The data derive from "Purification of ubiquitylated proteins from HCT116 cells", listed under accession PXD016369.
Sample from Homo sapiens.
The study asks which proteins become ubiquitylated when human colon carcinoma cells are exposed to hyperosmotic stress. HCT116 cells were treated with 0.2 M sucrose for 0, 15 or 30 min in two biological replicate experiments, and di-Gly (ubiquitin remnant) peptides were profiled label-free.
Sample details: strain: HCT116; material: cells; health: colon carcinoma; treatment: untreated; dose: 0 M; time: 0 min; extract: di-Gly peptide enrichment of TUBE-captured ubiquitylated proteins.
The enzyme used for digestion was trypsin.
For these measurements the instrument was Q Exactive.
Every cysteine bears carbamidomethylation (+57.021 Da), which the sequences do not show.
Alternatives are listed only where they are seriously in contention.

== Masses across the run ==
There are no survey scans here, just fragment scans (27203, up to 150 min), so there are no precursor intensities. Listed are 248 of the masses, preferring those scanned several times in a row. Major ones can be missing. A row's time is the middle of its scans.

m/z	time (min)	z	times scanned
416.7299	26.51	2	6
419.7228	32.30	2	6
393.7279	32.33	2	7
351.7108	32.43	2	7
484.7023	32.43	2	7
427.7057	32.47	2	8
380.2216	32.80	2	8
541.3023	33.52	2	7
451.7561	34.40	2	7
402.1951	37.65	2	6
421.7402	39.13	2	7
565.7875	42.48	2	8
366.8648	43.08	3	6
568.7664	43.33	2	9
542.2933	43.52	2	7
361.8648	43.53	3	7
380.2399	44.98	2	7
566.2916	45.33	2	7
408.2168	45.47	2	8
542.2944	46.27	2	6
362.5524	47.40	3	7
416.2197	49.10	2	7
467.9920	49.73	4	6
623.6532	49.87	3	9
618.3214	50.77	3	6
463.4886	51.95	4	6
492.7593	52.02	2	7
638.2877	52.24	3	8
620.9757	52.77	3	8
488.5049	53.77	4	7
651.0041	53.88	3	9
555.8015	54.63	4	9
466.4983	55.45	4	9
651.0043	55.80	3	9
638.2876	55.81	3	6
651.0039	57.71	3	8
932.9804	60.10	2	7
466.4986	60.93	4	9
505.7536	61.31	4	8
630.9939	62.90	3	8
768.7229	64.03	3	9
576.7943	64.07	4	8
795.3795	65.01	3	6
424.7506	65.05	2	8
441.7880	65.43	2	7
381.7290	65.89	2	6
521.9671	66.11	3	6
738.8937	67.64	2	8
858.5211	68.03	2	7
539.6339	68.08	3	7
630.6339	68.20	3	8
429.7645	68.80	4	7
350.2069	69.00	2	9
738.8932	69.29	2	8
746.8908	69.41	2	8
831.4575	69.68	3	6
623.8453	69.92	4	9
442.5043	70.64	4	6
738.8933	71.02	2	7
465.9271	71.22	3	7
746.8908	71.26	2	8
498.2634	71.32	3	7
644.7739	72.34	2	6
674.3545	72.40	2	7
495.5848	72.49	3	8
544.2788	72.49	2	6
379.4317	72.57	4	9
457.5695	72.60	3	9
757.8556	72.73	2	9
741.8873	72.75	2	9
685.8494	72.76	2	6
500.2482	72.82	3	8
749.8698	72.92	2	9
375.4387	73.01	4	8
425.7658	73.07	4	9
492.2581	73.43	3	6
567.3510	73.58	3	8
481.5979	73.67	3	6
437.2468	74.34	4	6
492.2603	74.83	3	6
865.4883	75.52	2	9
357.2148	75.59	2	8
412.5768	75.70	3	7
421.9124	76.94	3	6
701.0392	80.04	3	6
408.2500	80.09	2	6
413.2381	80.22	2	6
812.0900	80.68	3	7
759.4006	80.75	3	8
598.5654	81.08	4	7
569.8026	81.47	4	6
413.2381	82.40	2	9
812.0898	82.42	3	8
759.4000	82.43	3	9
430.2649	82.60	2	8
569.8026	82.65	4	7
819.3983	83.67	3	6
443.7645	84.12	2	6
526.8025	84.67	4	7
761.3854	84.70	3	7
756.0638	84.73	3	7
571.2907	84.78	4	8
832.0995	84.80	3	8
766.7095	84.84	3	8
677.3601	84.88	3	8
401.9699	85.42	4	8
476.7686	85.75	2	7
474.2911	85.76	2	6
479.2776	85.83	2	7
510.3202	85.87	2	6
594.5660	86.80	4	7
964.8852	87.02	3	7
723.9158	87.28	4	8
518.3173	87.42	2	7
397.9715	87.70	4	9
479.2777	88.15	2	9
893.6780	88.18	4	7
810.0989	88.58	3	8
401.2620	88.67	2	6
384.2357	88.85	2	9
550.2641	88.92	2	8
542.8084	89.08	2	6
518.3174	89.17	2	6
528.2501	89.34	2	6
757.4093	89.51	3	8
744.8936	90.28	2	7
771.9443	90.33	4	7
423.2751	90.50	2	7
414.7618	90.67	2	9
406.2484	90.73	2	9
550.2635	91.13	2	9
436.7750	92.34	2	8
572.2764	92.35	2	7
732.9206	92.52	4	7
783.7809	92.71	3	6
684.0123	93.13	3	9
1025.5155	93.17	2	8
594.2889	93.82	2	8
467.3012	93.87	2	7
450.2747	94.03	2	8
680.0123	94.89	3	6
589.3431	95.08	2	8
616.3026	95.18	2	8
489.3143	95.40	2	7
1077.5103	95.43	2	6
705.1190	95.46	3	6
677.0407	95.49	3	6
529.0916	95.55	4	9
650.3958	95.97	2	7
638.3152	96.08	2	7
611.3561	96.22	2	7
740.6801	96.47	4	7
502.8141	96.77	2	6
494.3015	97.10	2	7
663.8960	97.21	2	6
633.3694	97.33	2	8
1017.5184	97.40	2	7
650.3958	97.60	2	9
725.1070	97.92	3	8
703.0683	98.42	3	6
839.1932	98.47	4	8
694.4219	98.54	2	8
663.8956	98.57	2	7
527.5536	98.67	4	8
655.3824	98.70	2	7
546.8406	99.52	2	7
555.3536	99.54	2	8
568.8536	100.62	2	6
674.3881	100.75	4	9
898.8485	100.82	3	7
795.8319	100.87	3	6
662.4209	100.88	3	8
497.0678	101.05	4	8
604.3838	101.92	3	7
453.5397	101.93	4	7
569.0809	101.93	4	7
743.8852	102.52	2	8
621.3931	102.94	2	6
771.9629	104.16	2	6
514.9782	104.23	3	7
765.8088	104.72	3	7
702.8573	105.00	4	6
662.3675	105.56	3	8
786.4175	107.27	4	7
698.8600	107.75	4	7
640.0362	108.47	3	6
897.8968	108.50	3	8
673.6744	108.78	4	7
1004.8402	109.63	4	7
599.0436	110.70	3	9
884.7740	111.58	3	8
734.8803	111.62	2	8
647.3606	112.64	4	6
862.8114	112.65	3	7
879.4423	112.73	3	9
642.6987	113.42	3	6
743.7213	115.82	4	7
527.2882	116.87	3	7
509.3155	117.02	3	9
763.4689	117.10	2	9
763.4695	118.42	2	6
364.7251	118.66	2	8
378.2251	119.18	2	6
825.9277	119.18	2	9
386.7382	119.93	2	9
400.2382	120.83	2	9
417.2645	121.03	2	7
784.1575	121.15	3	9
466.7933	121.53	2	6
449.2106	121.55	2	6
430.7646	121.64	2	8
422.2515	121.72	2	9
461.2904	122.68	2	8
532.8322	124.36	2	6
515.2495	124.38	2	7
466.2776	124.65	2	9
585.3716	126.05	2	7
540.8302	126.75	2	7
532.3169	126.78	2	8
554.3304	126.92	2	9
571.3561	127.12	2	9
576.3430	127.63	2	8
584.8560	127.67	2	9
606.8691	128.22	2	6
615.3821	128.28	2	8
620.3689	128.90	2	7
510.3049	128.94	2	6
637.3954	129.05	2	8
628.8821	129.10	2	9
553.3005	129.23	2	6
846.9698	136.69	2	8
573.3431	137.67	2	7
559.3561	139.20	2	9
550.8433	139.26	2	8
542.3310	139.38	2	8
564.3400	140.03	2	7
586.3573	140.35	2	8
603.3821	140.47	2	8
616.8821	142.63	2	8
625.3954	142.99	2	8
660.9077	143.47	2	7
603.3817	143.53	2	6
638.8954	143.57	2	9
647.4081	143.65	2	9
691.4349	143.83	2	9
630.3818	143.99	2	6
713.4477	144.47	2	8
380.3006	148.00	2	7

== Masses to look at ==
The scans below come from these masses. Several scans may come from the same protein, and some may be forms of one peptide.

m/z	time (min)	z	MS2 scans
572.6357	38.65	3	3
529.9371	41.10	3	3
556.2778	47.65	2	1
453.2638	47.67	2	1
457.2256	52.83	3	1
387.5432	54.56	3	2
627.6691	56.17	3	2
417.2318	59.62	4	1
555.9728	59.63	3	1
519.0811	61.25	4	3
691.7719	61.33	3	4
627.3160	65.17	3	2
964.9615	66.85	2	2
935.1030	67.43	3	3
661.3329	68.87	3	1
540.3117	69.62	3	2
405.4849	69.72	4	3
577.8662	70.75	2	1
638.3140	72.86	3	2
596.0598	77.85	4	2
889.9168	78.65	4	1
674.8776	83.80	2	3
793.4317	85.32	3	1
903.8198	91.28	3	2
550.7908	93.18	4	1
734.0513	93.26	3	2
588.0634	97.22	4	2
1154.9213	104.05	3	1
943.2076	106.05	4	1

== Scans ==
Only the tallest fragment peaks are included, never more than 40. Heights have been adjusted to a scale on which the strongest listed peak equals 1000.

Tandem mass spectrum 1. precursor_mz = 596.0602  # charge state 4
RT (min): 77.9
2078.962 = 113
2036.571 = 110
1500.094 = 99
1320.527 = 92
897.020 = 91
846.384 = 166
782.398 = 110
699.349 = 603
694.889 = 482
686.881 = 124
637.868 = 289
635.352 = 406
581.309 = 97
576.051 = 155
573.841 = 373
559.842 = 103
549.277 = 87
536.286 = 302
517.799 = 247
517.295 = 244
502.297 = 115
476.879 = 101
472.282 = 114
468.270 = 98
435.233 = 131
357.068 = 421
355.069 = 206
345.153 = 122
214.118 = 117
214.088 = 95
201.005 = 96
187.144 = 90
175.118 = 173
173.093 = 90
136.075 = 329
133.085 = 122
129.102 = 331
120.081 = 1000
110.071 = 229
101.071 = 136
Leading candidate: HKNNKVNVVLQNFM[Oxidation]YTM[Oxidation]LR 0.98
From: Protein SDA1 homolog (SDAD1, Q9NVU7)
Peaks accounted for:
2078.962 = 113 "?"
2036.571 = 110 "?"
1500.094 = 99 "?"
1320.527 = 92 "?"
897.020 = 91 "?"
846.384 = 166 "y6"
782.398 = 110 "?"
699.349 = 603 "y5"
694.889 = 482 "b12 2+"
686.881 = 124 "?"
637.868 = 289 "b11 2+"
635.352 = 406 "y5-CH4SO"
581.309 = 97 "?"
576.051 = 155 "?"
573.841 = 373 "b10 2+"
559.842 = 103 "?"
549.277 = 87 "?"
536.286 = 302 "y4"
517.799 = 247 "b9 2+ M+1"
517.295 = 244 "b9 2+"
502.297 = 115 "?"
476.879 = 101 "?"
472.282 = 114 "?"
468.270 = 98 "?"
435.233 = 131 "y3"
357.068 = 421 "?"
355.069 = 206 "?"
345.153 = 122 "?"
214.118 = 117 "int VN"
214.088 = 95 "?"
201.005 = 96 "?"
187.144 = 90 "?"
175.118 = 173 "y1"
173.093 = 90 "?"
136.075 = 329 "Imm-Y"
133.085 = 122 "?"
129.102 = 331 "?"
120.081 = 1000 "Imm-F"
110.071 = 229 "Imm-H"
101.071 = 136 "Imm-Q"

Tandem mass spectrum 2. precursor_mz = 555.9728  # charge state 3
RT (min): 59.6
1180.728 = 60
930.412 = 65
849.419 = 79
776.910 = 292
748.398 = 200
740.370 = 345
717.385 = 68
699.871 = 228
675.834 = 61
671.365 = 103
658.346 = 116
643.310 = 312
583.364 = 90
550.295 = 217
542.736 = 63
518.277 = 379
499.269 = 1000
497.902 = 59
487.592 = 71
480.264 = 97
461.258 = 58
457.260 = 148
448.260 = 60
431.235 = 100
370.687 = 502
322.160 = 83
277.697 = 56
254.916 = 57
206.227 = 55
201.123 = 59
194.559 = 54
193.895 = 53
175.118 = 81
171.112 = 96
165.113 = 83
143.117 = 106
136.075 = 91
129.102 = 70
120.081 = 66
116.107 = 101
Leading candidate: LGPGK[GG]GEVRPELGSR 0.99
From: Multifunctional protein CAD (CAD, P27708)
Peaks accounted for:
1180.728 = 60 "?"
930.412 = 65 "?"
849.419 = 79 "?"
776.910 = 292 "y14 2+"
748.398 = 200 "y13 2+"
740.370 = 345 "?"
717.385 = 68 "?"
699.871 = 228 "y12 2+"
675.834 = 61 "?"
671.365 = 103 "y11 2+"
658.346 = 116 "y6"
643.310 = 312 "?"
583.364 = 90 "?"
550.295 = 217 "y10 2+"
542.736 = 63 "?"
518.277 = 379 "y14 3+"
499.269 = 1000 "y13 3+"
497.902 = 59 "?"
487.592 = 71 "?"
480.264 = 97 "?"
461.258 = 58 "?"
457.260 = 148 "y8 2+"
448.260 = 60 "y8-H2O 2+"
431.235 = 100 "?"
370.687 = 502 "?"
322.160 = 83 "?"
277.697 = 56 "?"
254.916 = 57 "?"
206.227 = 55 "?"
201.123 = 59 "?"
194.559 = 54 "?"
193.895 = 53 "?"
175.118 = 81 "y1"
171.112 = 96 "b2"
165.113 = 83 "?"
143.117 = 106 "a2"
136.075 = 91 "?"
129.102 = 70 "?"
120.081 = 66 "?"
116.107 = 101 "?"

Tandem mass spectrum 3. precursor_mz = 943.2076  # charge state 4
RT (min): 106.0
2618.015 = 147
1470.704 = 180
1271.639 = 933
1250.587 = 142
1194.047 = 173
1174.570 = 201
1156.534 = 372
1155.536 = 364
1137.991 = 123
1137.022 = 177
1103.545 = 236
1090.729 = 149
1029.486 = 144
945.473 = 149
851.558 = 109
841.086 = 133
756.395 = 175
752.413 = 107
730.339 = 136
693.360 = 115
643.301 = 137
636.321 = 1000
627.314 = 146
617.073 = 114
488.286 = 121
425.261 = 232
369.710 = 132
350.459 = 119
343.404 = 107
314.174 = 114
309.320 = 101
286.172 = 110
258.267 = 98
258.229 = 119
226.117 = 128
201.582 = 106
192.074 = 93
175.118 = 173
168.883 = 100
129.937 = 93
Leading candidate: [Acetyl]-SAIQNLHSFDPFADASK[GG]GDDLLPAGTEDYIHIR 0.90
From: Eukaryotic translation initiation factor 1 (EIF1, P41567)
Peaks accounted for:
2618.015 = 147 "?"
1470.704 = 180 "b13"
1271.639 = 933 "y11"
1250.587 = 142 "y22-H2O 2+"
1194.047 = 173 "?"
1174.570 = 201 "y10"
1156.534 = 372 "b10 M+1"
1155.536 = 364 "b10"
1137.991 = 123 "?"
1137.022 = 177 "b20 2+"
1103.545 = 236 "y9"
1090.729 = 149 "?"
1029.486 = 144 "y8-NH3"
945.473 = 149 "y7"
851.558 = 109 "?"
841.086 = 133 "?"
756.395 = 175 "?"
752.413 = 107 "?"
730.339 = 136 "?"
693.360 = 115 "?"
643.301 = 137 "?"
636.321 = 1000 "y11 2+"
627.314 = 146 "y11-H2O 2+"
617.073 = 114 "?"
488.286 = 121 "?"
425.261 = 232 "y3"
369.710 = 132 "?"
350.459 = 119 "?"
343.404 = 107 "?"
314.174 = 114 "b3"
309.320 = 101 "?"
286.172 = 110 "a3"
258.267 = 98 "?"
258.229 = 119 "?"
226.117 = 128 "int PAG"
201.582 = 106 "?"
192.074 = 93 "?"
175.118 = 173 "y1"
168.883 = 100 "?"
129.937 = 93 "?"

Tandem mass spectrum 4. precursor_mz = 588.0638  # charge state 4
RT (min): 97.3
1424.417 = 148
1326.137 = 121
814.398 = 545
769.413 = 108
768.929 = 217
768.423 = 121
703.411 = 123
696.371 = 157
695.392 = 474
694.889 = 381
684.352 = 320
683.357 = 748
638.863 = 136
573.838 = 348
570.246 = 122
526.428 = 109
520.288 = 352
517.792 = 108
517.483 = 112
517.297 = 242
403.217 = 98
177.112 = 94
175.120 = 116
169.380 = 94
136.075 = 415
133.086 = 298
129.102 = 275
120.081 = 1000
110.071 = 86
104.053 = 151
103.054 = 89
Against scan 1, this peptide measures about 31.99 Da lighter. The peaks in common include that scan's b9 2+, b10 2+, b12 2+ and y1. Moved by the same mass: that scan's y6 to 814.398.
Leading candidate: HKNNKVNVVLQNFMYTMLR 0.90
From: Protein SDA1 homolog (SDAD1, Q9NVU7)
Peaks accounted for:
1424.417 = 148 "?"
1326.137 = 121 "?"
814.398 = 545 "y6"
769.413 = 108 "?"
768.929 = 217 "b13 2+ M+1"
768.423 = 121 "b13 2+"
703.411 = 123 "?"
696.371 = 157 "?"
695.392 = 474 "b12 2+ M+1"
694.889 = 381 "b12 2+"
684.352 = 320 "?"
683.357 = 748 "y5"
638.863 = 136 "?"
573.838 = 348 "b10 2+"
570.246 = 122 "?"
526.428 = 109 "?"
520.288 = 352 "y4"
517.792 = 108 "?"
517.483 = 112 "?"
517.297 = 242 "b9 2+"
403.217 = 98 "?"
177.112 = 94 "?"
175.120 = 116 "y1"
169.380 = 94 "?"
136.075 = 415 "Imm-Y"
133.086 = 298 "?"
129.102 = 275 "?"
120.081 = 1000 "Imm-F"
110.071 = 86 "Imm-H"
104.053 = 151 "Imm-M"
103.054 = 89 "?"

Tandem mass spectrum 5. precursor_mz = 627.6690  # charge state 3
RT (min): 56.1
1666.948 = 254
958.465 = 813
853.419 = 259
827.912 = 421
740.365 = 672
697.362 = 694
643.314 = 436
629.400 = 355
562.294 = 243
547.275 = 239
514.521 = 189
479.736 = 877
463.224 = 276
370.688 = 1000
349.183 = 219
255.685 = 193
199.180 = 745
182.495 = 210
Leading candidate: LLPTQK[GG]QPGGGQVNSSR 0.90
From: mRNA decay activator protein ZFP36L1 (ZFP36L1, Q07352)
Peaks accounted for:
1666.948 = 254 "?"
958.465 = 813 "y10"
853.419 = 259 "?"
827.912 = 421 "y15 2+"
740.365 = 672 "?"
697.362 = 694 "int PTQK[GG]Q"
643.314 = 436 "?"
629.400 = 355 "?"
562.294 = 243 "y5"
547.275 = 239 "?"
514.521 = 189 "?"
479.736 = 877 "y10 2+"
463.224 = 276 "y4"
370.688 = 1000 "?"
349.183 = 219 "y3"
255.685 = 193 "?"
199.180 = 745 "a2"
182.495 = 210 "?"

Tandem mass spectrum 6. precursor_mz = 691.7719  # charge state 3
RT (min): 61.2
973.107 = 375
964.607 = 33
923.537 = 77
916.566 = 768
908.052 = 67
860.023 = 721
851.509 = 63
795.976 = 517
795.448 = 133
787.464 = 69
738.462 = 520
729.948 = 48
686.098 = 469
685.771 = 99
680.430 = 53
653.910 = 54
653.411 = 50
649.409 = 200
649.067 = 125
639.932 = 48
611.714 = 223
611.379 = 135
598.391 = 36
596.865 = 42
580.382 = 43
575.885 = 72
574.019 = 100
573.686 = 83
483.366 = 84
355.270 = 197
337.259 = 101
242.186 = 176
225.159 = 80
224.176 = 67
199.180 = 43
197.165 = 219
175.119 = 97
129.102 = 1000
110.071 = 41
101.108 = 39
Leading candidate: KLIKDGLIIRKPVTVHSR 0.99
From: Large ribosomal subunit protein eL19 (RPL19, P84098)
Peaks accounted for:
973.107 = 375 "y17 2+"
964.607 = 33 "?"
923.537 = 77 "y8"
916.566 = 768 "y16 2+"
908.052 = 67 "y16-NH3 2+"
860.023 = 721 "y15 2+"
851.509 = 63 "y15-NH3 2+"
795.976 = 517 "y14 2+"
795.448 = 133 "y7"
787.464 = 69 "y14-NH3 2+"
738.462 = 520 "y13 2+"
729.948 = 48 "y13-NH3 2+"
686.098 = 469 "precursor-NH3 3+"
685.771 = 99 "precursor-H2O 3+"
680.430 = 53 "?"
653.910 = 54 "y11 2+ M+1"
653.411 = 50 "y11 2+"
649.409 = 200 "?"
649.067 = 125 "?"
639.932 = 48 "b11 2+"
611.714 = 223 "y16 3+ M+1"
611.379 = 135 "y16 3+"
598.391 = 36 "b5"
596.865 = 42 "y10 2+"
580.382 = 43 "b5-H2O"
575.885 = 72 "b10 2+"
574.019 = 100 "y15 3+ M+1"
573.686 = 83 "y15 3+"
483.366 = 84 "b4"
355.270 = 197 "b3"
337.259 = 101 "b3-H2O"
242.186 = 176 "b2"
225.159 = 80 "b2-NH3"
224.176 = 67 "b2-H2O"
199.180 = 43 "?"
197.165 = 219 "?"
175.119 = 97 "y1"
129.102 = 1000 "?"
110.071 = 41 "Imm-H"
101.108 = 39 "a1"

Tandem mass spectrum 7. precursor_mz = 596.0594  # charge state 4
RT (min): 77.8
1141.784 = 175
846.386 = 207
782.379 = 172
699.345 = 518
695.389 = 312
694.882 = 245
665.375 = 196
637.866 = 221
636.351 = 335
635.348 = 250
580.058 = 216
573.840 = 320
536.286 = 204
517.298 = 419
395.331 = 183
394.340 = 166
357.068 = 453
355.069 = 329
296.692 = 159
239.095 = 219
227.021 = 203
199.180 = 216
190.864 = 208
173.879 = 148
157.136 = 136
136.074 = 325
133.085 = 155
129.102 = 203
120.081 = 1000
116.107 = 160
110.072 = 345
Same precursor as scan 1 and at about the same time. Recurring here: that scan's b9 2+, b10 2+, b11 2+, b12 2+, y4, y5 and y6.
Leading candidate: HKNNKVNVVLQNFM[Oxidation]YTM[Oxidation]LR 0.90
From: Protein SDA1 homolog (SDAD1, Q9NVU7)
Peaks accounted for:
1141.784 = 175 "?"
846.386 = 207 "y6"
782.379 = 172 "?"
699.345 = 518 "y5"
695.389 = 312 "b12 2+ M+1"
694.882 = 245 "b12 2+"
665.375 = 196 "?"
637.866 = 221 "b11 2+"
636.351 = 335 "?"
635.348 = 250 "y5-CH4SO"
580.058 = 216 "precursor-CH4SO 4+"
573.840 = 320 "b10 2+"
536.286 = 204 "y4"
517.298 = 419 "b9 2+"
395.331 = 183 "?"
394.340 = 166 "?"
357.068 = 453 "?"
355.069 = 329 "?"
296.692 = 159 "?"
239.095 = 219 "?"
227.021 = 203 "?"
199.180 = 216 "?"
190.864 = 208 "?"
173.879 = 148 "?"
157.136 = 136 "?"
136.074 = 325 "Imm-Y"
133.085 = 155 "?"
129.102 = 203 "?"
120.081 = 1000 "Imm-F"
116.107 = 160 "?"
110.072 = 345 "Imm-H"

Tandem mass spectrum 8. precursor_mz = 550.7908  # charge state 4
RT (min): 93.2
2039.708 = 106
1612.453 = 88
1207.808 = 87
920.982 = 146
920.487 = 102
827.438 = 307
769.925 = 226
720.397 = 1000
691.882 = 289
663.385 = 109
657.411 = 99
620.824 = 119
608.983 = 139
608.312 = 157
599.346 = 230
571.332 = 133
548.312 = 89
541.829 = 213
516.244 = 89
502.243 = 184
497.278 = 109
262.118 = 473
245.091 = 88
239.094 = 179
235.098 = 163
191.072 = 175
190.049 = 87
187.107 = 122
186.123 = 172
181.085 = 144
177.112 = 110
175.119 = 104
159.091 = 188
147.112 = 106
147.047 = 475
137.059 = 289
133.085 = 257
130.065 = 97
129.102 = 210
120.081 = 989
Leading candidate: FNVWDVGGQDK[GG]IRPLWR 0.99
From: ADP-ribosylation factor 6 (ARF6, P62330)
Peaks accounted for:
2039.708 = 106 "?"
1612.453 = 88 "?"
1207.808 = 87 "?"
920.982 = 146 "b15 2+ M+1"
920.487 = 102 "b15 2+"
827.438 = 307 "y13 2+"
769.925 = 226 "y12 2+"
720.397 = 1000 "y11 2+"
691.882 = 289 "y10 2+"
663.385 = 109 "y9 2+"
657.411 = 99 "?"
620.824 = 119 "?"
608.983 = 139 "?"
608.312 = 157 "?"
599.346 = 230 "y8 2+"
571.332 = 133 "y4"
548.312 = 89 "?"
541.829 = 213 "y7 2+"
516.244 = 89 "?"
502.243 = 184 "?"
497.278 = 109 "?"
262.118 = 473 "b2"
245.091 = 88 "b2-NH3"
239.094 = 179 "?"
235.098 = 163 "?"
191.072 = 175 "?"
190.049 = 87 "?"
187.107 = 122 "?"
186.123 = 172 "?"
181.085 = 144 "?"
177.112 = 110 "?"
175.119 = 104 "y1"
159.091 = 188 "Imm-W"
147.112 = 106 "?"
147.047 = 475 "?"
137.059 = 289 "?"
133.085 = 257 "?"
130.065 = 97 "?"
129.102 = 210 "?"
120.081 = 989 "Imm-F"

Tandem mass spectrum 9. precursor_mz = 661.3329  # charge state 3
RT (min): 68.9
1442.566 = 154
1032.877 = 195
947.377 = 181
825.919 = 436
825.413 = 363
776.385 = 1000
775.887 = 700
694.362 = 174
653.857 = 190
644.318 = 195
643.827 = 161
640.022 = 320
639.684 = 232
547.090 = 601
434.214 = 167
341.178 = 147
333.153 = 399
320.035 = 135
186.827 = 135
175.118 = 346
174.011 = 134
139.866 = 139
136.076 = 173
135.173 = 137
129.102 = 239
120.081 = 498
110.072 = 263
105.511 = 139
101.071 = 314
Leading candidate: FGQVYTEAK[Glutaryl]RPPGFDR 0.30
From: Dolichyl-diphosphooligosaccharide--protein glycosyltransferase subunit STT3A (STT3A, P46977), if the peptide is right
Peaks accounted for:
1442.566 = 154 "?"
1032.877 = 195 "?"
947.377 = 181 "?"
825.919 = 436 "y13 2+ M+1"
825.413 = 363 "y13 2+"
776.385 = 1000 "y12 2+ M+1"
775.887 = 700 "y12 2+"
694.362 = 174 "y11 2+"
653.857 = 190 "?"
644.318 = 195 "?"
643.827 = 161 "y10 2+"
640.022 = 320 "?"
639.684 = 232 "?"
547.090 = 601 "?"
434.214 = 167 "?"
341.178 = 147 "?"
333.153 = 399 "b3"
320.035 = 135 "?"
186.827 = 135 "?"
175.118 = 346 "y1"
174.011 = 134 "?"
139.866 = 139 "?"
136.076 = 173 "Imm-Y"
135.173 = 137 "?"
129.102 = 239 "?"
120.081 = 498 "Imm-F"
110.072 = 263 "?"
105.511 = 139 "?"
101.071 = 314 "Imm-Q"

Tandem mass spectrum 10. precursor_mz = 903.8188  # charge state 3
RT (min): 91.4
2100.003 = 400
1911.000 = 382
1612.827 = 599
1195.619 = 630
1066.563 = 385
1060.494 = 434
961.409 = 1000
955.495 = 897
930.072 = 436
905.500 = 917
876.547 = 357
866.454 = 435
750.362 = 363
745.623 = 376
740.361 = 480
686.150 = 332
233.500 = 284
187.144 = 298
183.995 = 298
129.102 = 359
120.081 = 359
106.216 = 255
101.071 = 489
Leading candidate: LGQSVTTIPTVGFNVETVTYK[Glutaryl]NVK 0.35
From: ADP-ribosylation factor 6 (ARF6, P62330), if the peptide is right
Peaks accounted for:
2100.003 = 400 "?"
1911.000 = 382 "?"
1612.827 = 599 "y13"
1195.619 = 630 "y9"
1066.563 = 385 "y8"
1060.494 = 434 "?"
961.409 = 1000 "?"
955.495 = 897 "y16 2+"
930.072 = 436 "?"
905.500 = 917 "?"
876.547 = 357 "?"
866.454 = 435 "y6"
750.362 = 363 "?"
745.623 = 376 "?"
740.361 = 480 "?"
686.150 = 332 "?"
233.500 = 284 "?"
187.144 = 298 "?"
183.995 = 298 "?"
129.102 = 359 "y1-H2O"
120.081 = 359 "Imm-F"
106.216 = 255 "?"
101.071 = 489 "Imm-Q"

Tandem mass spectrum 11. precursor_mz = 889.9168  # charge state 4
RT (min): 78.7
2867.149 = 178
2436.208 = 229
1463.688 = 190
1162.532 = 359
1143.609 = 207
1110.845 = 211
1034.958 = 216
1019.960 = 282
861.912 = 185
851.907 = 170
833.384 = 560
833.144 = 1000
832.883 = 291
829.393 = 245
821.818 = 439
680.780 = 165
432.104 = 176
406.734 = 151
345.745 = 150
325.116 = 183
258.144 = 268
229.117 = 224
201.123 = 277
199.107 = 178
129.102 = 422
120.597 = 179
Leading candidate: IDPTVTM[Oxidation]MQVEEKPDVTYSDVGGCK[Glutaryl]EQIEK 0.20; alternatively IDPTVTMM[Oxidation]QVEEKPDVTYSDVGGCK[Glutaryl]EQIEK 0.15
From: 26S proteasome regulatory subunit 7 (PSMC2, P35998), if the peptide is right
Peaks accounted for (top candidate):
2867.149 = 178 "?"
2436.208 = 229 "?"
1463.688 = 190 "y12"
1162.532 = 359 "y9"
1143.609 = 207 "?"
1110.845 = 211 "?"
1034.958 = 216 "?"
1019.960 = 282 "y17 2+"
861.912 = 185 "?"
851.907 = 170 "?"
833.384 = 560 "?"
833.144 = 1000 "?"
832.883 = 291 "y28 4+"
829.393 = 245 "?"
821.818 = 439 "?"
680.780 = 165 "?"
432.104 = 176 "?"
406.734 = 151 "?"
345.745 = 150 "?"
325.116 = 183 "?"
258.144 = 268 "y2-H2O"
229.117 = 224 "b2"
201.123 = 277 "a2"
199.107 = 178 "?"
129.102 = 422 "y1-H2O"
120.597 = 179 "?"

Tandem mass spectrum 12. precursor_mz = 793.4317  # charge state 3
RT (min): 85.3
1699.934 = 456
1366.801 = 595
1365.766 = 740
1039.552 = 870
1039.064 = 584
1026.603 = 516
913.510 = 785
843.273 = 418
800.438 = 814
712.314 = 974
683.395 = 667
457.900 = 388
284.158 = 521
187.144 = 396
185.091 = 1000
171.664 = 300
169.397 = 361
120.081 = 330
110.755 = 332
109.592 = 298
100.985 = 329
Leading candidate: TTVPEEELNPK[GG]ILALQNAQR 0.90
From: Hypoxia-inducible factor 1-alpha (HIF1A, Q16665)
Peaks accounted for:
1699.934 = 456 "?"
1366.801 = 595 "?"
1365.766 = 740 "?"
1039.552 = 870 "?"
1039.064 = 584 "y17 2+"
1026.603 = 516 "y9"
913.510 = 785 "y8"
843.273 = 418 "?"
800.438 = 814 "y7"
712.314 = 974 "int PEEELN"
683.395 = 667 "y11 2+"
457.900 = 388 "?"
284.158 = 521 "b3-H2O"
187.144 = 396 "?"
185.091 = 1000 "b2-H2O"
171.664 = 300 "?"
169.397 = 361 "?"
120.081 = 330 "?"
110.755 = 332 "?"
109.592 = 298 "?"
100.985 = 329 "?"

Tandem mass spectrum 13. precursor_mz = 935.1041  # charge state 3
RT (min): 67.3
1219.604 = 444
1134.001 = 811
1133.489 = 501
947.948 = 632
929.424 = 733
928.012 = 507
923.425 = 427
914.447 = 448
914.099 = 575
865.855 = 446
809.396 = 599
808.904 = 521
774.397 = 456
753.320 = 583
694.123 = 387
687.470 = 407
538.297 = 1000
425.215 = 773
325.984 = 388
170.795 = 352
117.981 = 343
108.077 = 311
Leading candidate: SLSHLPLHSSK[GG]EDAYDGVTSENM[Oxidation]R 0.60
From: Transmembrane protein 106B (TMEM106B, Q9NUM4), if the peptide is right
Peaks accounted for:
1219.604 = 444 "?"
1134.001 = 811 "?"
1133.489 = 501 "?"
947.948 = 632 "b16 2+"
929.424 = 733 "precursor-NH3 3+"
928.012 = 507 "?"
923.425 = 427 "?"
914.447 = 448 "?"
914.099 = 575 "?"
865.855 = 446 "?"
809.396 = 599 "?"
808.904 = 521 "b14 2+"
774.397 = 456 "?"
753.320 = 583 "y6"
694.123 = 387 "?"
687.470 = 407 "?"
538.297 = 1000 "b5"
425.215 = 773 "b4"
325.984 = 388 "?"
170.795 = 352 "?"
117.981 = 343 "?"
108.077 = 311 "?"

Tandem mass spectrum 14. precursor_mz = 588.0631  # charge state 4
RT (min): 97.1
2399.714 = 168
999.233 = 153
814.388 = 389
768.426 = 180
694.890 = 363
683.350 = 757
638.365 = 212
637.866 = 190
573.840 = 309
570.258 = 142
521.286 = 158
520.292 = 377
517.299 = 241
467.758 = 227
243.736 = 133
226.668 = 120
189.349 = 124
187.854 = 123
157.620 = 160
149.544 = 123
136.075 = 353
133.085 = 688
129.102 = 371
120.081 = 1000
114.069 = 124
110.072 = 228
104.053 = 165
The same precursor as scan 4 and at about the same time. Recurring here: scan 4's b9 2+, b10 2+, b12 2+, b13 2+, y4, y5 and y6.
Leading candidate: HKNNKVNVVLQNFMYTMLR 0.90
From: Protein SDA1 homolog (SDAD1, Q9NVU7)
Peaks accounted for:
2399.714 = 168 "?"
999.233 = 153 "?"
814.388 = 389 "y6"
768.426 = 180 "b13 2+"
694.890 = 363 "b12 2+"
683.350 = 757 "y5"
638.365 = 212 "b11 2+ M+1"
637.866 = 190 "b11 2+"
573.840 = 309 "b10 2+"
570.258 = 142 "?"
521.286 = 158 "?"
520.292 = 377 "y4"
517.299 = 241 "b9 2+"
467.758 = 227 "b8 2+"
243.736 = 133 "?"
226.668 = 120 "?"
189.349 = 124 "?"
187.854 = 123 "?"
157.620 = 160 "?"
149.544 = 123 "?"
136.075 = 353 "Imm-Y"
133.085 = 688 "?"
129.102 = 371 "?"
120.081 = 1000 "Imm-F"
114.069 = 124 "?"
110.072 = 228 "Imm-H"
104.053 = 165 "Imm-M"

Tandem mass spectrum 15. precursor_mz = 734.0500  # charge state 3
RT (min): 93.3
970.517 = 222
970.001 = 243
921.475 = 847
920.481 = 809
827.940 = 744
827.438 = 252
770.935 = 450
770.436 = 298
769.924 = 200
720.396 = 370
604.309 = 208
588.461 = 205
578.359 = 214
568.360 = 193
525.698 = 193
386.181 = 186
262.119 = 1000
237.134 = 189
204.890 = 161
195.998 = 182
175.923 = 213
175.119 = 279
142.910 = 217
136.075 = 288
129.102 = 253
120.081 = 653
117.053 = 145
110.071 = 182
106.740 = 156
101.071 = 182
The same neutral mass as scan 8, at another charge and at about the same time. Shared peaks include that scan's b2, b15 2+, y1, y11 2+, y12 2+ and y13 2+.
Leading candidate: FNVWDVGGQDK[GG]IRPLWR 0.90
From: ADP-ribosylation factor 6 (ARF6, P62330)
Peaks accounted for:
970.517 = 222 "?"
970.001 = 243 "y15 2+"
921.475 = 847 "?"
920.481 = 809 "b15 2+"
827.940 = 744 "?"
827.438 = 252 "y13 2+"
770.935 = 450 "?"
770.436 = 298 "?"
769.924 = 200 "y12 2+"
720.396 = 370 "y11 2+"
604.309 = 208 "?"
588.461 = 205 "?"
578.359 = 214 "?"
568.360 = 193 "?"
525.698 = 193 "?"
386.181 = 186 "?"
262.119 = 1000 "b2"
237.134 = 189 "?"
204.890 = 161 "?"
195.998 = 182 "?"
175.923 = 213 "?"
175.119 = 279 "y1"
142.910 = 217 "?"
136.075 = 288 "?"
129.102 = 253 "?"
120.081 = 653 "Imm-F"
117.053 = 145 "?"
110.071 = 182 "?"
106.740 = 156 "?"
101.071 = 182 "Imm-Q"

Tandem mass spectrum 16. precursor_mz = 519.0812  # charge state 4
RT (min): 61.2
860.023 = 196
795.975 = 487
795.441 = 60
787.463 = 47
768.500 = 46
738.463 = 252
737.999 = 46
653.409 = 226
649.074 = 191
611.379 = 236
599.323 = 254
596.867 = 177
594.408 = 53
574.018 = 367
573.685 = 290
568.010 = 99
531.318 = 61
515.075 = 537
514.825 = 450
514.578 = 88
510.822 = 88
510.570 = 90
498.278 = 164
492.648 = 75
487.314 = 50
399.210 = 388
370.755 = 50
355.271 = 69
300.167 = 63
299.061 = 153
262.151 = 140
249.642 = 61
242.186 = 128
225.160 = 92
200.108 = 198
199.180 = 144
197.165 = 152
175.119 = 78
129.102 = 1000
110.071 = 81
Same neutral mass as scan 6, in a different charge state and at about the same time. The peaks in common include scan 6's y7, y10 2+, y11 2+, y13 2+, y14 2+, y15 2+, y15 3+ and y16 3+.
Leading candidate: KLIKDGLIIRKPVTVHSR 0.99
From: Large ribosomal subunit protein eL19 (RPL19, P84098)
Peaks accounted for:
860.023 = 196 "y15 2+"
795.975 = 487 "y14 2+"
795.441 = 60 "y7"
787.463 = 47 "y14-NH3 2+"
768.500 = 46 "b7"
738.463 = 252 "y13 2+"
737.999 = 46 "b13 2+"
653.409 = 226 "y11 2+"
649.074 = 191 "y17 3+"
611.379 = 236 "y16 3+"
599.323 = 254 "y5"
596.867 = 177 "y10 2+"
594.408 = 53 "?"
574.018 = 367 "y15 3+ M+1"
573.685 = 290 "y15 3+"
568.010 = 99 "?"
531.318 = 61 "y9-H2O 2+"
515.075 = 537 "precursor-NH3 4+ M+1"
514.825 = 450 "precursor-NH3 4+"
514.578 = 88 "precursor-H2O 4+"
510.822 = 88 "?"
510.570 = 90 "?"
498.278 = 164 "y4"
492.648 = 75 "y13 3+"
487.314 = 50 "?"
399.210 = 388 "y3"
370.755 = 50 "?"
355.271 = 69 "b3"
300.167 = 63 "y5 2+"
299.061 = 153 "?"
262.151 = 140 "y2"
249.642 = 61 "y4 2+"
242.186 = 128 "b2"
225.160 = 92 "b2-NH3"
200.108 = 198 "y3 2+"
199.180 = 144 "?"
197.165 = 152 "?"
175.119 = 78 "y1"
129.102 = 1000 "?"
110.071 = 81 "Imm-H"

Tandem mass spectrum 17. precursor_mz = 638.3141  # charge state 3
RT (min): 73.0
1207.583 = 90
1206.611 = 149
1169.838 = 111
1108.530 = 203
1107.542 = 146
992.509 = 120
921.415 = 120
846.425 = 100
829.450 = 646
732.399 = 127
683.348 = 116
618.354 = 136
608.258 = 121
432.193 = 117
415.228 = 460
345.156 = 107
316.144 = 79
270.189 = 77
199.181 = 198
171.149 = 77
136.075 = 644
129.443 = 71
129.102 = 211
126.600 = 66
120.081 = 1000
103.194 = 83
Leading candidate: AGFSGGMVVDYPNSAK[GG]AK 0.90
From: 18S rRNA (guanine-N(7))-methyltransferase (BUD23, O43709)
Peaks accounted for:
1207.583 = 90 "?"
1206.611 = 149 "y10"
1169.838 = 111 "?"
1108.530 = 203 "?"
1107.542 = 146 "y9"
992.509 = 120 "y8"
921.415 = 120 "b10"
846.425 = 100 "?"
829.450 = 646 "y7"
732.399 = 127 "y6"
683.348 = 116 "int PNSAK[GG]A"
618.354 = 136 "y5"
608.258 = 121 "b7"
432.193 = 117 "?"
415.228 = 460 "y7 2+"
345.156 = 107 "b4-H2O"
316.144 = 79 "?"
270.189 = 77 "?"
199.181 = 198 "?"
171.149 = 77 "?"
136.075 = 644 "Imm-Y"
129.443 = 71 "?"
129.102 = 211 "y1-H2O"
126.600 = 66 "?"
120.081 = 1000 "Imm-F"
103.194 = 83 "?"

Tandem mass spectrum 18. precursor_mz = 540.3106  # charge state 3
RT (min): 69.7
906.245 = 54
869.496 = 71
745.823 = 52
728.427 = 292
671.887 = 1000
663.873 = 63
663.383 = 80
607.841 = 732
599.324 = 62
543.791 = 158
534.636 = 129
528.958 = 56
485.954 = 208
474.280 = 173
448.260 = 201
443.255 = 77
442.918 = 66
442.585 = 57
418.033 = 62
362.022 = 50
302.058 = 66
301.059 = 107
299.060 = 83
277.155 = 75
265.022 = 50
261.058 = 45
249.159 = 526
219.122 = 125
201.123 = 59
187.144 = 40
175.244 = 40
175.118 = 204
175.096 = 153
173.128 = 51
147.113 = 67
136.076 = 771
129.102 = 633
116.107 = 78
Leading candidate: YLKKNNLRDWLR 0.99
From: Ribosomal protein eL22-like (RPL22L1, Q6P5R6) (or a close relative)
Peaks accounted for:
906.245 = 54 "?"
869.496 = 71 "?"
745.823 = 52 "?"
728.427 = 292 "y11 2+"
671.887 = 1000 "y10 2+"
663.873 = 63 "?"
663.383 = 80 "?"
607.841 = 732 "y9 2+"
599.324 = 62 "y9-NH3 2+"
543.791 = 158 "y8 2+"
534.636 = 129 "precursor-NH3 3+"
528.958 = 56 "?"
485.954 = 208 "y11 3+"
474.280 = 173 "y3"
448.260 = 201 "y10 3+"
443.255 = 77 "?"
442.918 = 66 "?"
442.585 = 57 "?"
418.033 = 62 "?"
362.022 = 50 "?"
302.058 = 66 "?"
301.059 = 107 "?"
299.060 = 83 "?"
277.155 = 75 "b2"
265.022 = 50 "?"
261.058 = 45 "?"
249.159 = 526 "a2"
219.122 = 125 "?"
201.123 = 59 "?"
187.144 = 40 "?"
175.244 = 40 "?"
175.118 = 204 "y1"
175.096 = 153 "?"
173.128 = 51 "?"
147.113 = 67 "?"
136.076 = 771 "Imm-Y"
129.102 = 633 "?"
116.107 = 78 "?"

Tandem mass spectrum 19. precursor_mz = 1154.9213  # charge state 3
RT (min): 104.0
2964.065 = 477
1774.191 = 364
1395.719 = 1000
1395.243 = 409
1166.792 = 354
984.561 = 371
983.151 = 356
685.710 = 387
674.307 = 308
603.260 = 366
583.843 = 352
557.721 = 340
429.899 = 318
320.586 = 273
Leading candidate: ESDTGLAPPALWDLAADK[GG]QTLQSEQPLQVAR 0.60
From: 26S proteasome regulatory subunit 7 (PSMC2, P35998), if the peptide is right
Peaks accounted for:
2964.065 = 477 "?"
1774.191 = 364 "?"
1395.719 = 1000 "?"
1395.243 = 409 "y24 2+"
1166.792 = 354 "?"
984.561 = 371 "?"
983.151 = 356 "?"
685.710 = 387 "?"
674.307 = 308 "b7"
603.260 = 366 "b6"
583.843 = 352 "?"
557.721 = 340 "?"
429.899 = 318 "?"
320.586 = 273 "?"

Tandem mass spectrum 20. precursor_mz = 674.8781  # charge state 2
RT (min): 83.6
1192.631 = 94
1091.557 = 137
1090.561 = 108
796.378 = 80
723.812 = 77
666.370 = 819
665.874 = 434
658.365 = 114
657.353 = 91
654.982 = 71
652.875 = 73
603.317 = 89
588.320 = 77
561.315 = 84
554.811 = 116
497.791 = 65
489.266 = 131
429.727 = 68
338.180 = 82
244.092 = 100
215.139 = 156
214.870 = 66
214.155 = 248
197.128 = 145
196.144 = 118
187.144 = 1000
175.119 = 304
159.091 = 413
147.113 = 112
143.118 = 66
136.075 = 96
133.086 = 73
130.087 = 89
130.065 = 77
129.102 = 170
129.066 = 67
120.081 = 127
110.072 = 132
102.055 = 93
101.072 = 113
Leading candidate: none found

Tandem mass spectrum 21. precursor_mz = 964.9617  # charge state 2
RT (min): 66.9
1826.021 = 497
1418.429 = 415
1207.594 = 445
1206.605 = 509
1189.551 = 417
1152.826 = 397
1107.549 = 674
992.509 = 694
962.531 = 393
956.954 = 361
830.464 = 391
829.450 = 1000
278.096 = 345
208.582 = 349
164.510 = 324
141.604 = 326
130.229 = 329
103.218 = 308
Leading candidate: AGFSGGM[Oxidation]VVDYPNSAK[GG]AK 0.50; alternatively AGFSGGM[Oxidation]VVDYPNSAKAK[GG] 0.10
From: 18S rRNA (guanine-N(7))-methyltransferase (BUD23, O43709), if the peptide is right
Peaks accounted for (top candidate):
1826.021 = 497 "?"
1418.429 = 415 "?"
1207.594 = 445 "?"
1206.605 = 509 "y10"
1189.551 = 417 "?"
1152.826 = 397 "?"
1107.549 = 674 "y9"
992.509 = 694 "y8"
962.531 = 393 "?"
956.954 = 361 "?"
830.464 = 391 "?"
829.450 = 1000 "y7"
278.096 = 345 "?"
208.582 = 349 "?"
164.510 = 324 "?"
141.604 = 326 "?"
130.229 = 329 "?"
103.218 = 308 "?"

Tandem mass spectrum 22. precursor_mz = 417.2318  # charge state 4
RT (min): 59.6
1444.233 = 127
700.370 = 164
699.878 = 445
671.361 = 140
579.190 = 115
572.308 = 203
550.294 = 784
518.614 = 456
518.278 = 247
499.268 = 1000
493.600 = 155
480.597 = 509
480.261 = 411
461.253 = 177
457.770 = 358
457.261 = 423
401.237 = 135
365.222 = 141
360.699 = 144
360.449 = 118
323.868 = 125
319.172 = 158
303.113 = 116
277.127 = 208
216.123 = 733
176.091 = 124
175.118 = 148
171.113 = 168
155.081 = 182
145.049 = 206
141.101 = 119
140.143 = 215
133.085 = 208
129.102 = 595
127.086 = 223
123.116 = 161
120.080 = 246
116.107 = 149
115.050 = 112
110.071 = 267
Same neutral mass as scan 2, in a different charge state and at about the same time. Shared peaks include scan 2's b2, y1, y8 2+, y10 2+, y11 2+, y12 2+, y13 3+ and y14 3+.
Leading candidate: LGPGK[GG]GEVRPELGSR 0.99
From: Multifunctional protein CAD (CAD, P27708)
Peaks accounted for:
1444.233 = 127 "?"
700.370 = 164 "?"
699.878 = 445 "y12 2+"
671.361 = 140 "y11 2+"
579.190 = 115 "?"
572.308 = 203 "?"
550.294 = 784 "y10 2+"
518.614 = 456 "y14 3+ M+1"
518.278 = 247 "y14 3+"
499.268 = 1000 "y13 3+"
493.600 = 155 "?"
480.597 = 509 "?"
480.261 = 411 "?"
461.253 = 177 "?"
457.770 = 358 "?"
457.261 = 423 "y8 2+"
401.237 = 135 "?"
365.222 = 141 "?"
360.699 = 144 "?"
360.449 = 118 "?"
323.868 = 125 "?"
319.172 = 158 "y3"
303.113 = 116 "?"
277.127 = 208 "?"
216.123 = 733 "?"
176.091 = 124 "?"
175.118 = 148 "y1"
171.113 = 168 "b2"
155.081 = 182 "?"
145.049 = 206 "?"
141.101 = 119 "?"
140.143 = 215 "?"
133.085 = 208 "?"
129.102 = 595 "?"
127.086 = 223 "?"
123.116 = 161 "?"
120.080 = 246 "?"
116.107 = 149 "?"
115.050 = 112 "?"
110.071 = 267 "?"

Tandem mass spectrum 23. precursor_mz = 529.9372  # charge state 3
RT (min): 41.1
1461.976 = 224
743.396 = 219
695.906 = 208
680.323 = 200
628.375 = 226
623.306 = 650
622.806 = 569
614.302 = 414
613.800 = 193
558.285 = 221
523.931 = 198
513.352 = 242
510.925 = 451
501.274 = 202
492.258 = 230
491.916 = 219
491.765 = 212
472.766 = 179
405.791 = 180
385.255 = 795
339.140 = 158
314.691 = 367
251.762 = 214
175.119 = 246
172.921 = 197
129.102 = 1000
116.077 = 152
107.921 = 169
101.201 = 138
Leading candidate: TK[GG]EDEKDDKPIR 0.99
From: 26S proteasome regulatory subunit 7 (PSMC2, P35998)
Peaks accounted for:
1461.976 = 224 "?"
743.396 = 219 "y6"
695.906 = 208 "?"
680.323 = 200 "?"
628.375 = 226 "y5"
623.306 = 650 "y10 2+ M+1"
622.806 = 569 "y10 2+"
614.302 = 414 "y10-NH3 2+"
613.800 = 193 "y10-H2O 2+"
558.285 = 221 "y9 2+"
523.931 = 198 "precursor-H2O 3+"
513.352 = 242 "y4"
510.925 = 451 "?"
501.274 = 202 "?"
492.258 = 230 "y8-NH3 2+"
491.916 = 219 "?"
491.765 = 212 "y8-H2O 2+"
472.766 = 179 "?"
405.791 = 180 "?"
385.255 = 795 "y3"
339.140 = 158 "?"
314.691 = 367 "y5 2+"
251.762 = 214 "?"
175.119 = 246 "y1"
172.921 = 197 "?"
129.102 = 1000 "?"
116.077 = 152 "?"
107.921 = 169 "?"
101.201 = 138 "?"

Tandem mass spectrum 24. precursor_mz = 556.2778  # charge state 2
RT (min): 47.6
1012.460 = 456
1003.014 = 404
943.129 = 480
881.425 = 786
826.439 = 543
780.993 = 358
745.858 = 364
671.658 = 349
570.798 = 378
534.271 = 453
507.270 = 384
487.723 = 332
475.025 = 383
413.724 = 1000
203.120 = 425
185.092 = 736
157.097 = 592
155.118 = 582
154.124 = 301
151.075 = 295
Leading candidate: no reliable match

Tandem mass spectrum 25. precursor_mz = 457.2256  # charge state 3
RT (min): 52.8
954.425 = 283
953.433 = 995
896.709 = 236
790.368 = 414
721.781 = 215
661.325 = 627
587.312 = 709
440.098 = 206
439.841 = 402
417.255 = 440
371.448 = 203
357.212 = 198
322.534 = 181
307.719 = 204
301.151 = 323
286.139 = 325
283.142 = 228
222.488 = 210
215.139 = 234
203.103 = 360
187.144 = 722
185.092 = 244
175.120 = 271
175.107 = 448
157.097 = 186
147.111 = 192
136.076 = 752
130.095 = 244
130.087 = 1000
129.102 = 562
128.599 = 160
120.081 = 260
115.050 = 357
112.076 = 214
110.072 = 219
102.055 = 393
Leading candidate: TTTIYEEDK[GG]R 0.99
From: Kinesin-like protein KIF23 (KIF23, Q02241)
Peaks accounted for:
954.425 = 283 "?"
953.433 = 995 "y6"
896.709 = 236 "?"
790.368 = 414 "y5"
721.781 = 215 "?"
661.325 = 627 "y4"
587.312 = 709 "?"
440.098 = 206 "?"
439.841 = 402 "?"
417.255 = 440 "y2"
371.448 = 203 "?"
357.212 = 198 "?"
322.534 = 181 "?"
307.719 = 204 "?"
301.151 = 323 "?"
286.139 = 325 "b3-H2O"
283.142 = 228 "?"
222.488 = 210 "?"
215.139 = 234 "?"
203.103 = 360 "b2"
187.144 = 722 "?"
185.092 = 244 "b2-H2O"
175.120 = 271 "y1"
175.107 = 448 "a2"
157.097 = 186 "?"
147.111 = 192 "?"
136.076 = 752 "Imm-Y"
130.095 = 244 "?"
130.087 = 1000 "?"
129.102 = 562 "?"
128.599 = 160 "?"
120.081 = 260 "?"
115.050 = 357 "?"
112.076 = 214 "?"
110.072 = 219 "?"
102.055 = 393 "Imm-E"

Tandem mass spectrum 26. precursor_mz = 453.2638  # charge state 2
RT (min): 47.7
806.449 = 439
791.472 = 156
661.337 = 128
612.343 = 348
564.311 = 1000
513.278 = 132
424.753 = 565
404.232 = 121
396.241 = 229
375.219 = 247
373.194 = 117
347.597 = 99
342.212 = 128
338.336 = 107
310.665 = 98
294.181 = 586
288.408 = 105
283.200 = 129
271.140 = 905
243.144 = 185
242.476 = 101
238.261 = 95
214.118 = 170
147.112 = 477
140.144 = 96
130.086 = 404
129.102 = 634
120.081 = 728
Leading candidate: VK[GG]GNVFK 0.98
From: Large ribosomal subunit protein eL19 (RPL19, P84098)
Peaks accounted for:
806.449 = 439 "y6"
791.472 = 156 "?"
661.337 = 128 "?"
612.343 = 348 "b5"
564.311 = 1000 "y5"
513.278 = 132 "b4"
424.753 = 565 "?"
404.232 = 121 "?"
396.241 = 229 "?"
375.219 = 247 "?"
373.194 = 117 "?"
347.597 = 99 "?"
342.212 = 128 "b2"
338.336 = 107 "?"
310.665 = 98 "?"
294.181 = 586 "y2"
288.408 = 105 "?"
283.200 = 129 "?"
271.140 = 905 "int GNV"
243.144 = 185 "?"
242.476 = 101 "?"
238.261 = 95 "?"
214.118 = 170 "int NV"
147.112 = 477 "y1"
140.144 = 96 "?"
130.086 = 404 "y1-NH3"
129.102 = 634 "y1-H2O"
120.081 = 728 "Imm-F"

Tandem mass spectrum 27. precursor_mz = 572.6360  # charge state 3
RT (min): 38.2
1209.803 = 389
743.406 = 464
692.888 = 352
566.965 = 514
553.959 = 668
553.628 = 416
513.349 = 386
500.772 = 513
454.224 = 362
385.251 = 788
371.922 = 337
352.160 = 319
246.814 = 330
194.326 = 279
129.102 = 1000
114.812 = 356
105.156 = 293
Relative to scan 23, this peptide measures about 128.10 Da heavier. Recurring here: that scan's y3, y4 and y6.
Leading candidate: KTK[GG]EDEKDDKPIR 0.55; alternatively KTKEDEK[GG]DDKPIR 0.20; alternatively K[GG]TKEDEKDDKPIR 0.15
From: 26S proteasome regulatory subunit 7 (PSMC2, P35998)
Peaks accounted for (top candidate):
1209.803 = 389 "?"
743.406 = 464 "y6"
692.888 = 352 "?"
566.965 = 514 "precursor-NH3 3+"
553.959 = 668 "?"
553.628 = 416 "?"
513.349 = 386 "y4"
500.772 = 513 "y8 2+"
454.224 = 362 "?"
385.251 = 788 "y3"
371.922 = 337 "?"
352.160 = 319 "?"
246.814 = 330 "?"
194.326 = 279 "?"
129.102 = 1000 "?"
114.812 = 356 "?"
105.156 = 293 "?"

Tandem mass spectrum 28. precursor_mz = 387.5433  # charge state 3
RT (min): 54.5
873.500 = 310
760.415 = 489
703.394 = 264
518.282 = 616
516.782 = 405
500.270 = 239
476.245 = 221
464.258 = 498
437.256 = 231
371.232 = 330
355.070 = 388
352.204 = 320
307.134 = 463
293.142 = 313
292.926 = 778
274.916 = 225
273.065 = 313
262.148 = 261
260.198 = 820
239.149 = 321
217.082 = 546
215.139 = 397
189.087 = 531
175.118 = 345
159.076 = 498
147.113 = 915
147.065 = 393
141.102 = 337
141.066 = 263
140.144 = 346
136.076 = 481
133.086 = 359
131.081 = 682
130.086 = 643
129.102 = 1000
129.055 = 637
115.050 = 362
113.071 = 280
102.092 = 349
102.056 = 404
Leading candidate: ASELK[GG]EEIK 0.99
From: Condensin complex subunit 3 (NCAPG, Q9BPX3)
Peaks accounted for:
873.500 = 310 "y6"
760.415 = 489 "y5"
703.394 = 264 "?"
518.282 = 616 "y4"
516.782 = 405 "?"
500.270 = 239 "y4-H2O"
476.245 = 221 "?"
464.258 = 498 "?"
437.256 = 231 "y6 2+"
371.232 = 330 "y3-H2O"
355.070 = 388 "?"
352.204 = 320 "?"
307.134 = 463 "?"
293.142 = 313 "?"
292.926 = 778 "?"
274.916 = 225 "?"
273.065 = 313 "?"
262.148 = 261 "?"
260.198 = 820 "y2"
239.149 = 321 "?"
217.082 = 546 "?"
215.139 = 397 "?"
189.087 = 531 "?"
175.118 = 345 "?"
159.076 = 498 "b2"
147.113 = 915 "y1"
147.065 = 393 "?"
141.102 = 337 "?"
141.066 = 263 "b2-H2O"
140.144 = 346 "?"
136.076 = 481 "?"
133.086 = 359 "?"
131.081 = 682 "a2"
130.086 = 643 "y1-NH3"
129.102 = 1000 "y1-H2O"
129.055 = 637 "?"
115.050 = 362 "?"
113.071 = 280 "?"
102.092 = 349 "?"
102.056 = 404 "Imm-E"

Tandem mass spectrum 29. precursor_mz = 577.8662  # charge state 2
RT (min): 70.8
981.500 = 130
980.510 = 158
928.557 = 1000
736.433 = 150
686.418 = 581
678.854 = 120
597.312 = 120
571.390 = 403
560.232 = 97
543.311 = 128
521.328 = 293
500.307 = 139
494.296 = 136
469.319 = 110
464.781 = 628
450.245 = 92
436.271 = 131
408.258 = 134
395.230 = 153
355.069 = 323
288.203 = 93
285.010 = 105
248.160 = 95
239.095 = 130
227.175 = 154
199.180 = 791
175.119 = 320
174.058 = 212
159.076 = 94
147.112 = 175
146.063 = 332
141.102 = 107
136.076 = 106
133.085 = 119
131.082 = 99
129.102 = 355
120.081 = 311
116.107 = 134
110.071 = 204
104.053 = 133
Leading candidate: LIK[GG]DGLIIR 0.99
From: Large ribosomal subunit protein eL19 (RPL19, P84098)
Peaks accounted for:
981.500 = 130 "?"
980.510 = 158 "?"
928.557 = 1000 "y7"
736.433 = 150 "b6-H2O"
686.418 = 581 "y6"
678.854 = 120 "?"
597.312 = 120 "?"
571.390 = 403 "y5"
560.232 = 97 "?"
543.311 = 128 "?"
521.328 = 293 "y8 2+"
500.307 = 139 "?"
494.296 = 136 "?"
469.319 = 110 "b3"
464.781 = 628 "y7 2+"
450.245 = 92 "?"
436.271 = 131 "?"
408.258 = 134 "?"
395.230 = 153 "?"
355.069 = 323 "?"
288.203 = 93 "y2"
285.010 = 105 "?"
248.160 = 95 "?"
239.095 = 130 "?"
227.175 = 154 "b2"
199.180 = 791 "a2"
175.119 = 320 "y1"
174.058 = 212 "?"
159.076 = 94 "?"
147.112 = 175 "?"
146.063 = 332 "?"
141.102 = 107 "?"
136.076 = 106 "?"
133.085 = 119 "?"
131.082 = 99 "?"
129.102 = 355 "?"
120.081 = 311 "?"
116.107 = 134 "?"
110.071 = 204 "?"
104.053 = 133 "?"

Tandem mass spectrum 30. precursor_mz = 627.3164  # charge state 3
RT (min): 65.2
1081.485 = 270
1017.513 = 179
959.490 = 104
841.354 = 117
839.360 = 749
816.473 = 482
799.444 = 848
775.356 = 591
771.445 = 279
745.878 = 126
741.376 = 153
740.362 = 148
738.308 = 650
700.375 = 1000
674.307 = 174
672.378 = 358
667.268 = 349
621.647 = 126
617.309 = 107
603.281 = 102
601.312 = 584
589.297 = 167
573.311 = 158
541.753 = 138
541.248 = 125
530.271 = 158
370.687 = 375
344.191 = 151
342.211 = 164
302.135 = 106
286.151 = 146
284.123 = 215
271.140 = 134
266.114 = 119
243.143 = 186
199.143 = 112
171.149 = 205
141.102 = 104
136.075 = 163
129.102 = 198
Leading candidate: REPFAVVK[GG]TASEM[Oxidation]ER 0.99
From: Activating molecule in BECN1-regulated autophagy protein 1 (AMBRA1, Q9C0C7)
Peaks accounted for:
1081.485 = 270 "y8"
1017.513 = 179 "?"
959.490 = 104 "?"
841.354 = 117 "?"
839.360 = 749 "y7"
816.473 = 482 "?"
799.444 = 848 "b7"
775.356 = 591 "y7-CH4SO"
771.445 = 279 "a7"
745.878 = 126 "?"
741.376 = 153 "?"
740.362 = 148 "y12-H2O 2+"
738.308 = 650 "y6"
700.375 = 1000 "b6"
674.307 = 174 "y6-CH4SO"
672.378 = 358 "a6"
667.268 = 349 "y5"
621.647 = 126 "precursor-NH3 3+"
617.309 = 107 "?"
603.281 = 102 "?"
601.312 = 584 "b5"
589.297 = 167 "?"
573.311 = 158 "a5"
541.753 = 138 "y8 2+ M+1"
541.248 = 125 "y8 2+"
530.271 = 158 "b4"
370.687 = 375 "?"
344.191 = 151 "int K[GG]T"
342.211 = 164 "int VK[GG]"
302.135 = 106 "?"
286.151 = 146 "b2"
284.123 = 215 "?"
271.140 = 134 "?"
266.114 = 119 "?"
243.143 = 186 "?"
199.143 = 112 "int VV"
171.149 = 205 "int VV-CO"
141.102 = 104 "?"
136.075 = 163 "?"
129.102 = 198 "?"

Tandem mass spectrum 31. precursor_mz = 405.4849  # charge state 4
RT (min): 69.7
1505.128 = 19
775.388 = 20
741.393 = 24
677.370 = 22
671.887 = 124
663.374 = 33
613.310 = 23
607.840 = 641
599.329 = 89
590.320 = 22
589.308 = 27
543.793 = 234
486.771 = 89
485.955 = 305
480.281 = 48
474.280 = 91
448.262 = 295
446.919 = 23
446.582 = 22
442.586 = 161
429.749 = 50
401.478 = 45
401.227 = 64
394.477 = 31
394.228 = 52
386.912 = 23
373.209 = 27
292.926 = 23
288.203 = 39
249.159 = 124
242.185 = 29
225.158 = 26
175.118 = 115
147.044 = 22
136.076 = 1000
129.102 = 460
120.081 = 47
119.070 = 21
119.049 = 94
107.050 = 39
Same neutral mass as scan 18, at another charge and at about the same time. Recurring here: scan 18's y1, y3, y8 2+, y9 2+, y10 2+, y10 3+ and y11 3+.
Leading candidate: YLKKNNLRDWLR 0.99
From: Ribosomal protein eL22-like (RPL22L1, Q6P5R6) (or a close relative)
Peaks accounted for:
1505.128 = 19 "?"
775.388 = 20 "?"
741.393 = 24 "?"
677.370 = 22 "?"
671.887 = 124 "y10 2+"
663.374 = 33 "y10-NH3 2+"
613.310 = 23 "?"
607.840 = 641 "y9 2+"
599.329 = 89 "y9-NH3 2+"
590.320 = 22 "?"
589.308 = 27 "y4"
543.793 = 234 "y8 2+"
486.771 = 89 "y7 2+"
485.955 = 305 "y11 3+"
480.281 = 48 "?"
474.280 = 91 "y3"
448.262 = 295 "y10 3+"
446.919 = 23 "?"
446.582 = 22 "?"
442.586 = 161 "?"
429.749 = 50 "y6 2+"
401.478 = 45 "precursor-NH3 4+ M+1"
401.227 = 64 "precursor-NH3 4+"
394.477 = 31 "?"
394.228 = 52 "?"
386.912 = 23 "?"
373.209 = 27 "y5 2+"
292.926 = 23 "?"
288.203 = 39 "y2"
249.159 = 124 "a2"
242.185 = 29 "int LK"
225.158 = 26 "?"
175.118 = 115 "y1"
147.044 = 22 "?"
136.076 = 1000 "Imm-Y"
129.102 = 460 "?"
120.081 = 47 "?"
119.070 = 21 "?"
119.049 = 94 "?"
107.050 = 39 "?"

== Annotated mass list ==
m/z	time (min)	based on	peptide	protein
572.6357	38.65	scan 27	KTK[GG]EDEKDDKPIR (site uncertain)	PSMC2
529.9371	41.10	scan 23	TK[GG]EDEKDDKPIR	PSMC2
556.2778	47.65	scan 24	no label	-
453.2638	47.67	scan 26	VK[GG]GNVFK	RPL19
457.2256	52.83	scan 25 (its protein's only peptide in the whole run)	TTTIYEEDK[GG]R	KIF23 (rests on one peptide)
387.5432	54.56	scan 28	ASELK[GG]EEIK	NCAPG
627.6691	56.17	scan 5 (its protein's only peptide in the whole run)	LLPTQK[GG]QPGGGQVNSSR	ZFP36L1 (rests on one peptide)
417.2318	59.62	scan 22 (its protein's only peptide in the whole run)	LGPGK[GG]GEVRPELGSR	CAD (rests on one peptide)
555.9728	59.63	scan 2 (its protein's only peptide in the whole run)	LGPGK[GG]GEVRPELGSR	CAD (rests on one peptide)
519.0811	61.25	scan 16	KLIKDGLIIRKPVTVHSR	RPL19
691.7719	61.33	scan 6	KLIKDGLIIRKPVTVHSR	RPL19
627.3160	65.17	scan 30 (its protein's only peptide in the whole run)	REPFAVVK[GG]TASEM[Oxidation]ER	AMBRA1 (rests on one peptide)
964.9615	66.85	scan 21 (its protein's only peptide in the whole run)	AGFSGGM[Oxidation]VVDYPNSAK[GG]AK (only a guess)	BUD23, if the peptide is right (rests on one peptide)
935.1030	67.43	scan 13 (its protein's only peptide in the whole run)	SLSHLPLHSSK[GG]EDAYDGVTSENM[Oxidation]R (uncertain)	TMEM106B, if the peptide is right (rests on one peptide)
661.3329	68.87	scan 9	FGQVYTEAK[Glutaryl]RPPGFDR (only a guess)	STT3A, if the peptide is right
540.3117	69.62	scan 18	YLKKNNLRDWLR	RPL22L1 (or a close relative)
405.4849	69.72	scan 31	YLKKNNLRDWLR	RPL22L1 (or a close relative)
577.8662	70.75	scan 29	LIK[GG]DGLIIR	RPL19
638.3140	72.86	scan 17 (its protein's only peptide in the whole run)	AGFSGGMVVDYPNSAK[GG]AK	BUD23 (rests on one peptide)
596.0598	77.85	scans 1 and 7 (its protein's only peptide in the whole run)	HKNNKVNVVLQNFM[Oxidation]YTM[Oxidation]LR	SDAD1 (rests on one peptide)
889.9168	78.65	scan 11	IDPTVTM[Oxidation]MQVEEKPDVTYSDVGGCK[Glutaryl]EQIEK (only a guess)	PSMC2, if the peptide is right
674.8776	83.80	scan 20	no label	-
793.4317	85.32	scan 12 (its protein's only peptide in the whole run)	TTVPEEELNPK[GG]ILALQNAQR	HIF1A (rests on one peptide)
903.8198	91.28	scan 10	LGQSVTTIPTVGFNVETVTYK[Glutaryl]NVK (only a guess)	ARF6, if the peptide is right
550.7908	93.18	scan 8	FNVWDVGGQDK[GG]IRPLWR	ARF6
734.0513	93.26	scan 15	FNVWDVGGQDK[GG]IRPLWR	ARF6
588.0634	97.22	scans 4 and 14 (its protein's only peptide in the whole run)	HKNNKVNVVLQNFMYTMLR	SDAD1 (rests on one peptide)
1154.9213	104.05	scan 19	ESDTGLAPPALWDLAADK[GG]QTLQSEQPLQVAR (uncertain)	PSMC2, if the peptide is right
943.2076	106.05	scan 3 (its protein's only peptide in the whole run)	[Acetyl]-SAIQNLHSFDPFADASK[GG]GDDLLPAGTEDYIHIR	EIF1 (rests on one peptide)

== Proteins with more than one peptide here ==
- Scans 6, 16, 26 and 29: 3 peptides of Large ribosomal subunit protein eL19 (RPL19, P84098). These scans cover residues 43-60 and 127-133 of its 196 residues.
- Scans 23 and 27: 2 peptides of 26S proteasome regulatory subunit 7 (PSMC2, P35998). These scans cover residues 11-23 of its 433 residues. Scans 11 and 19 may belong here too.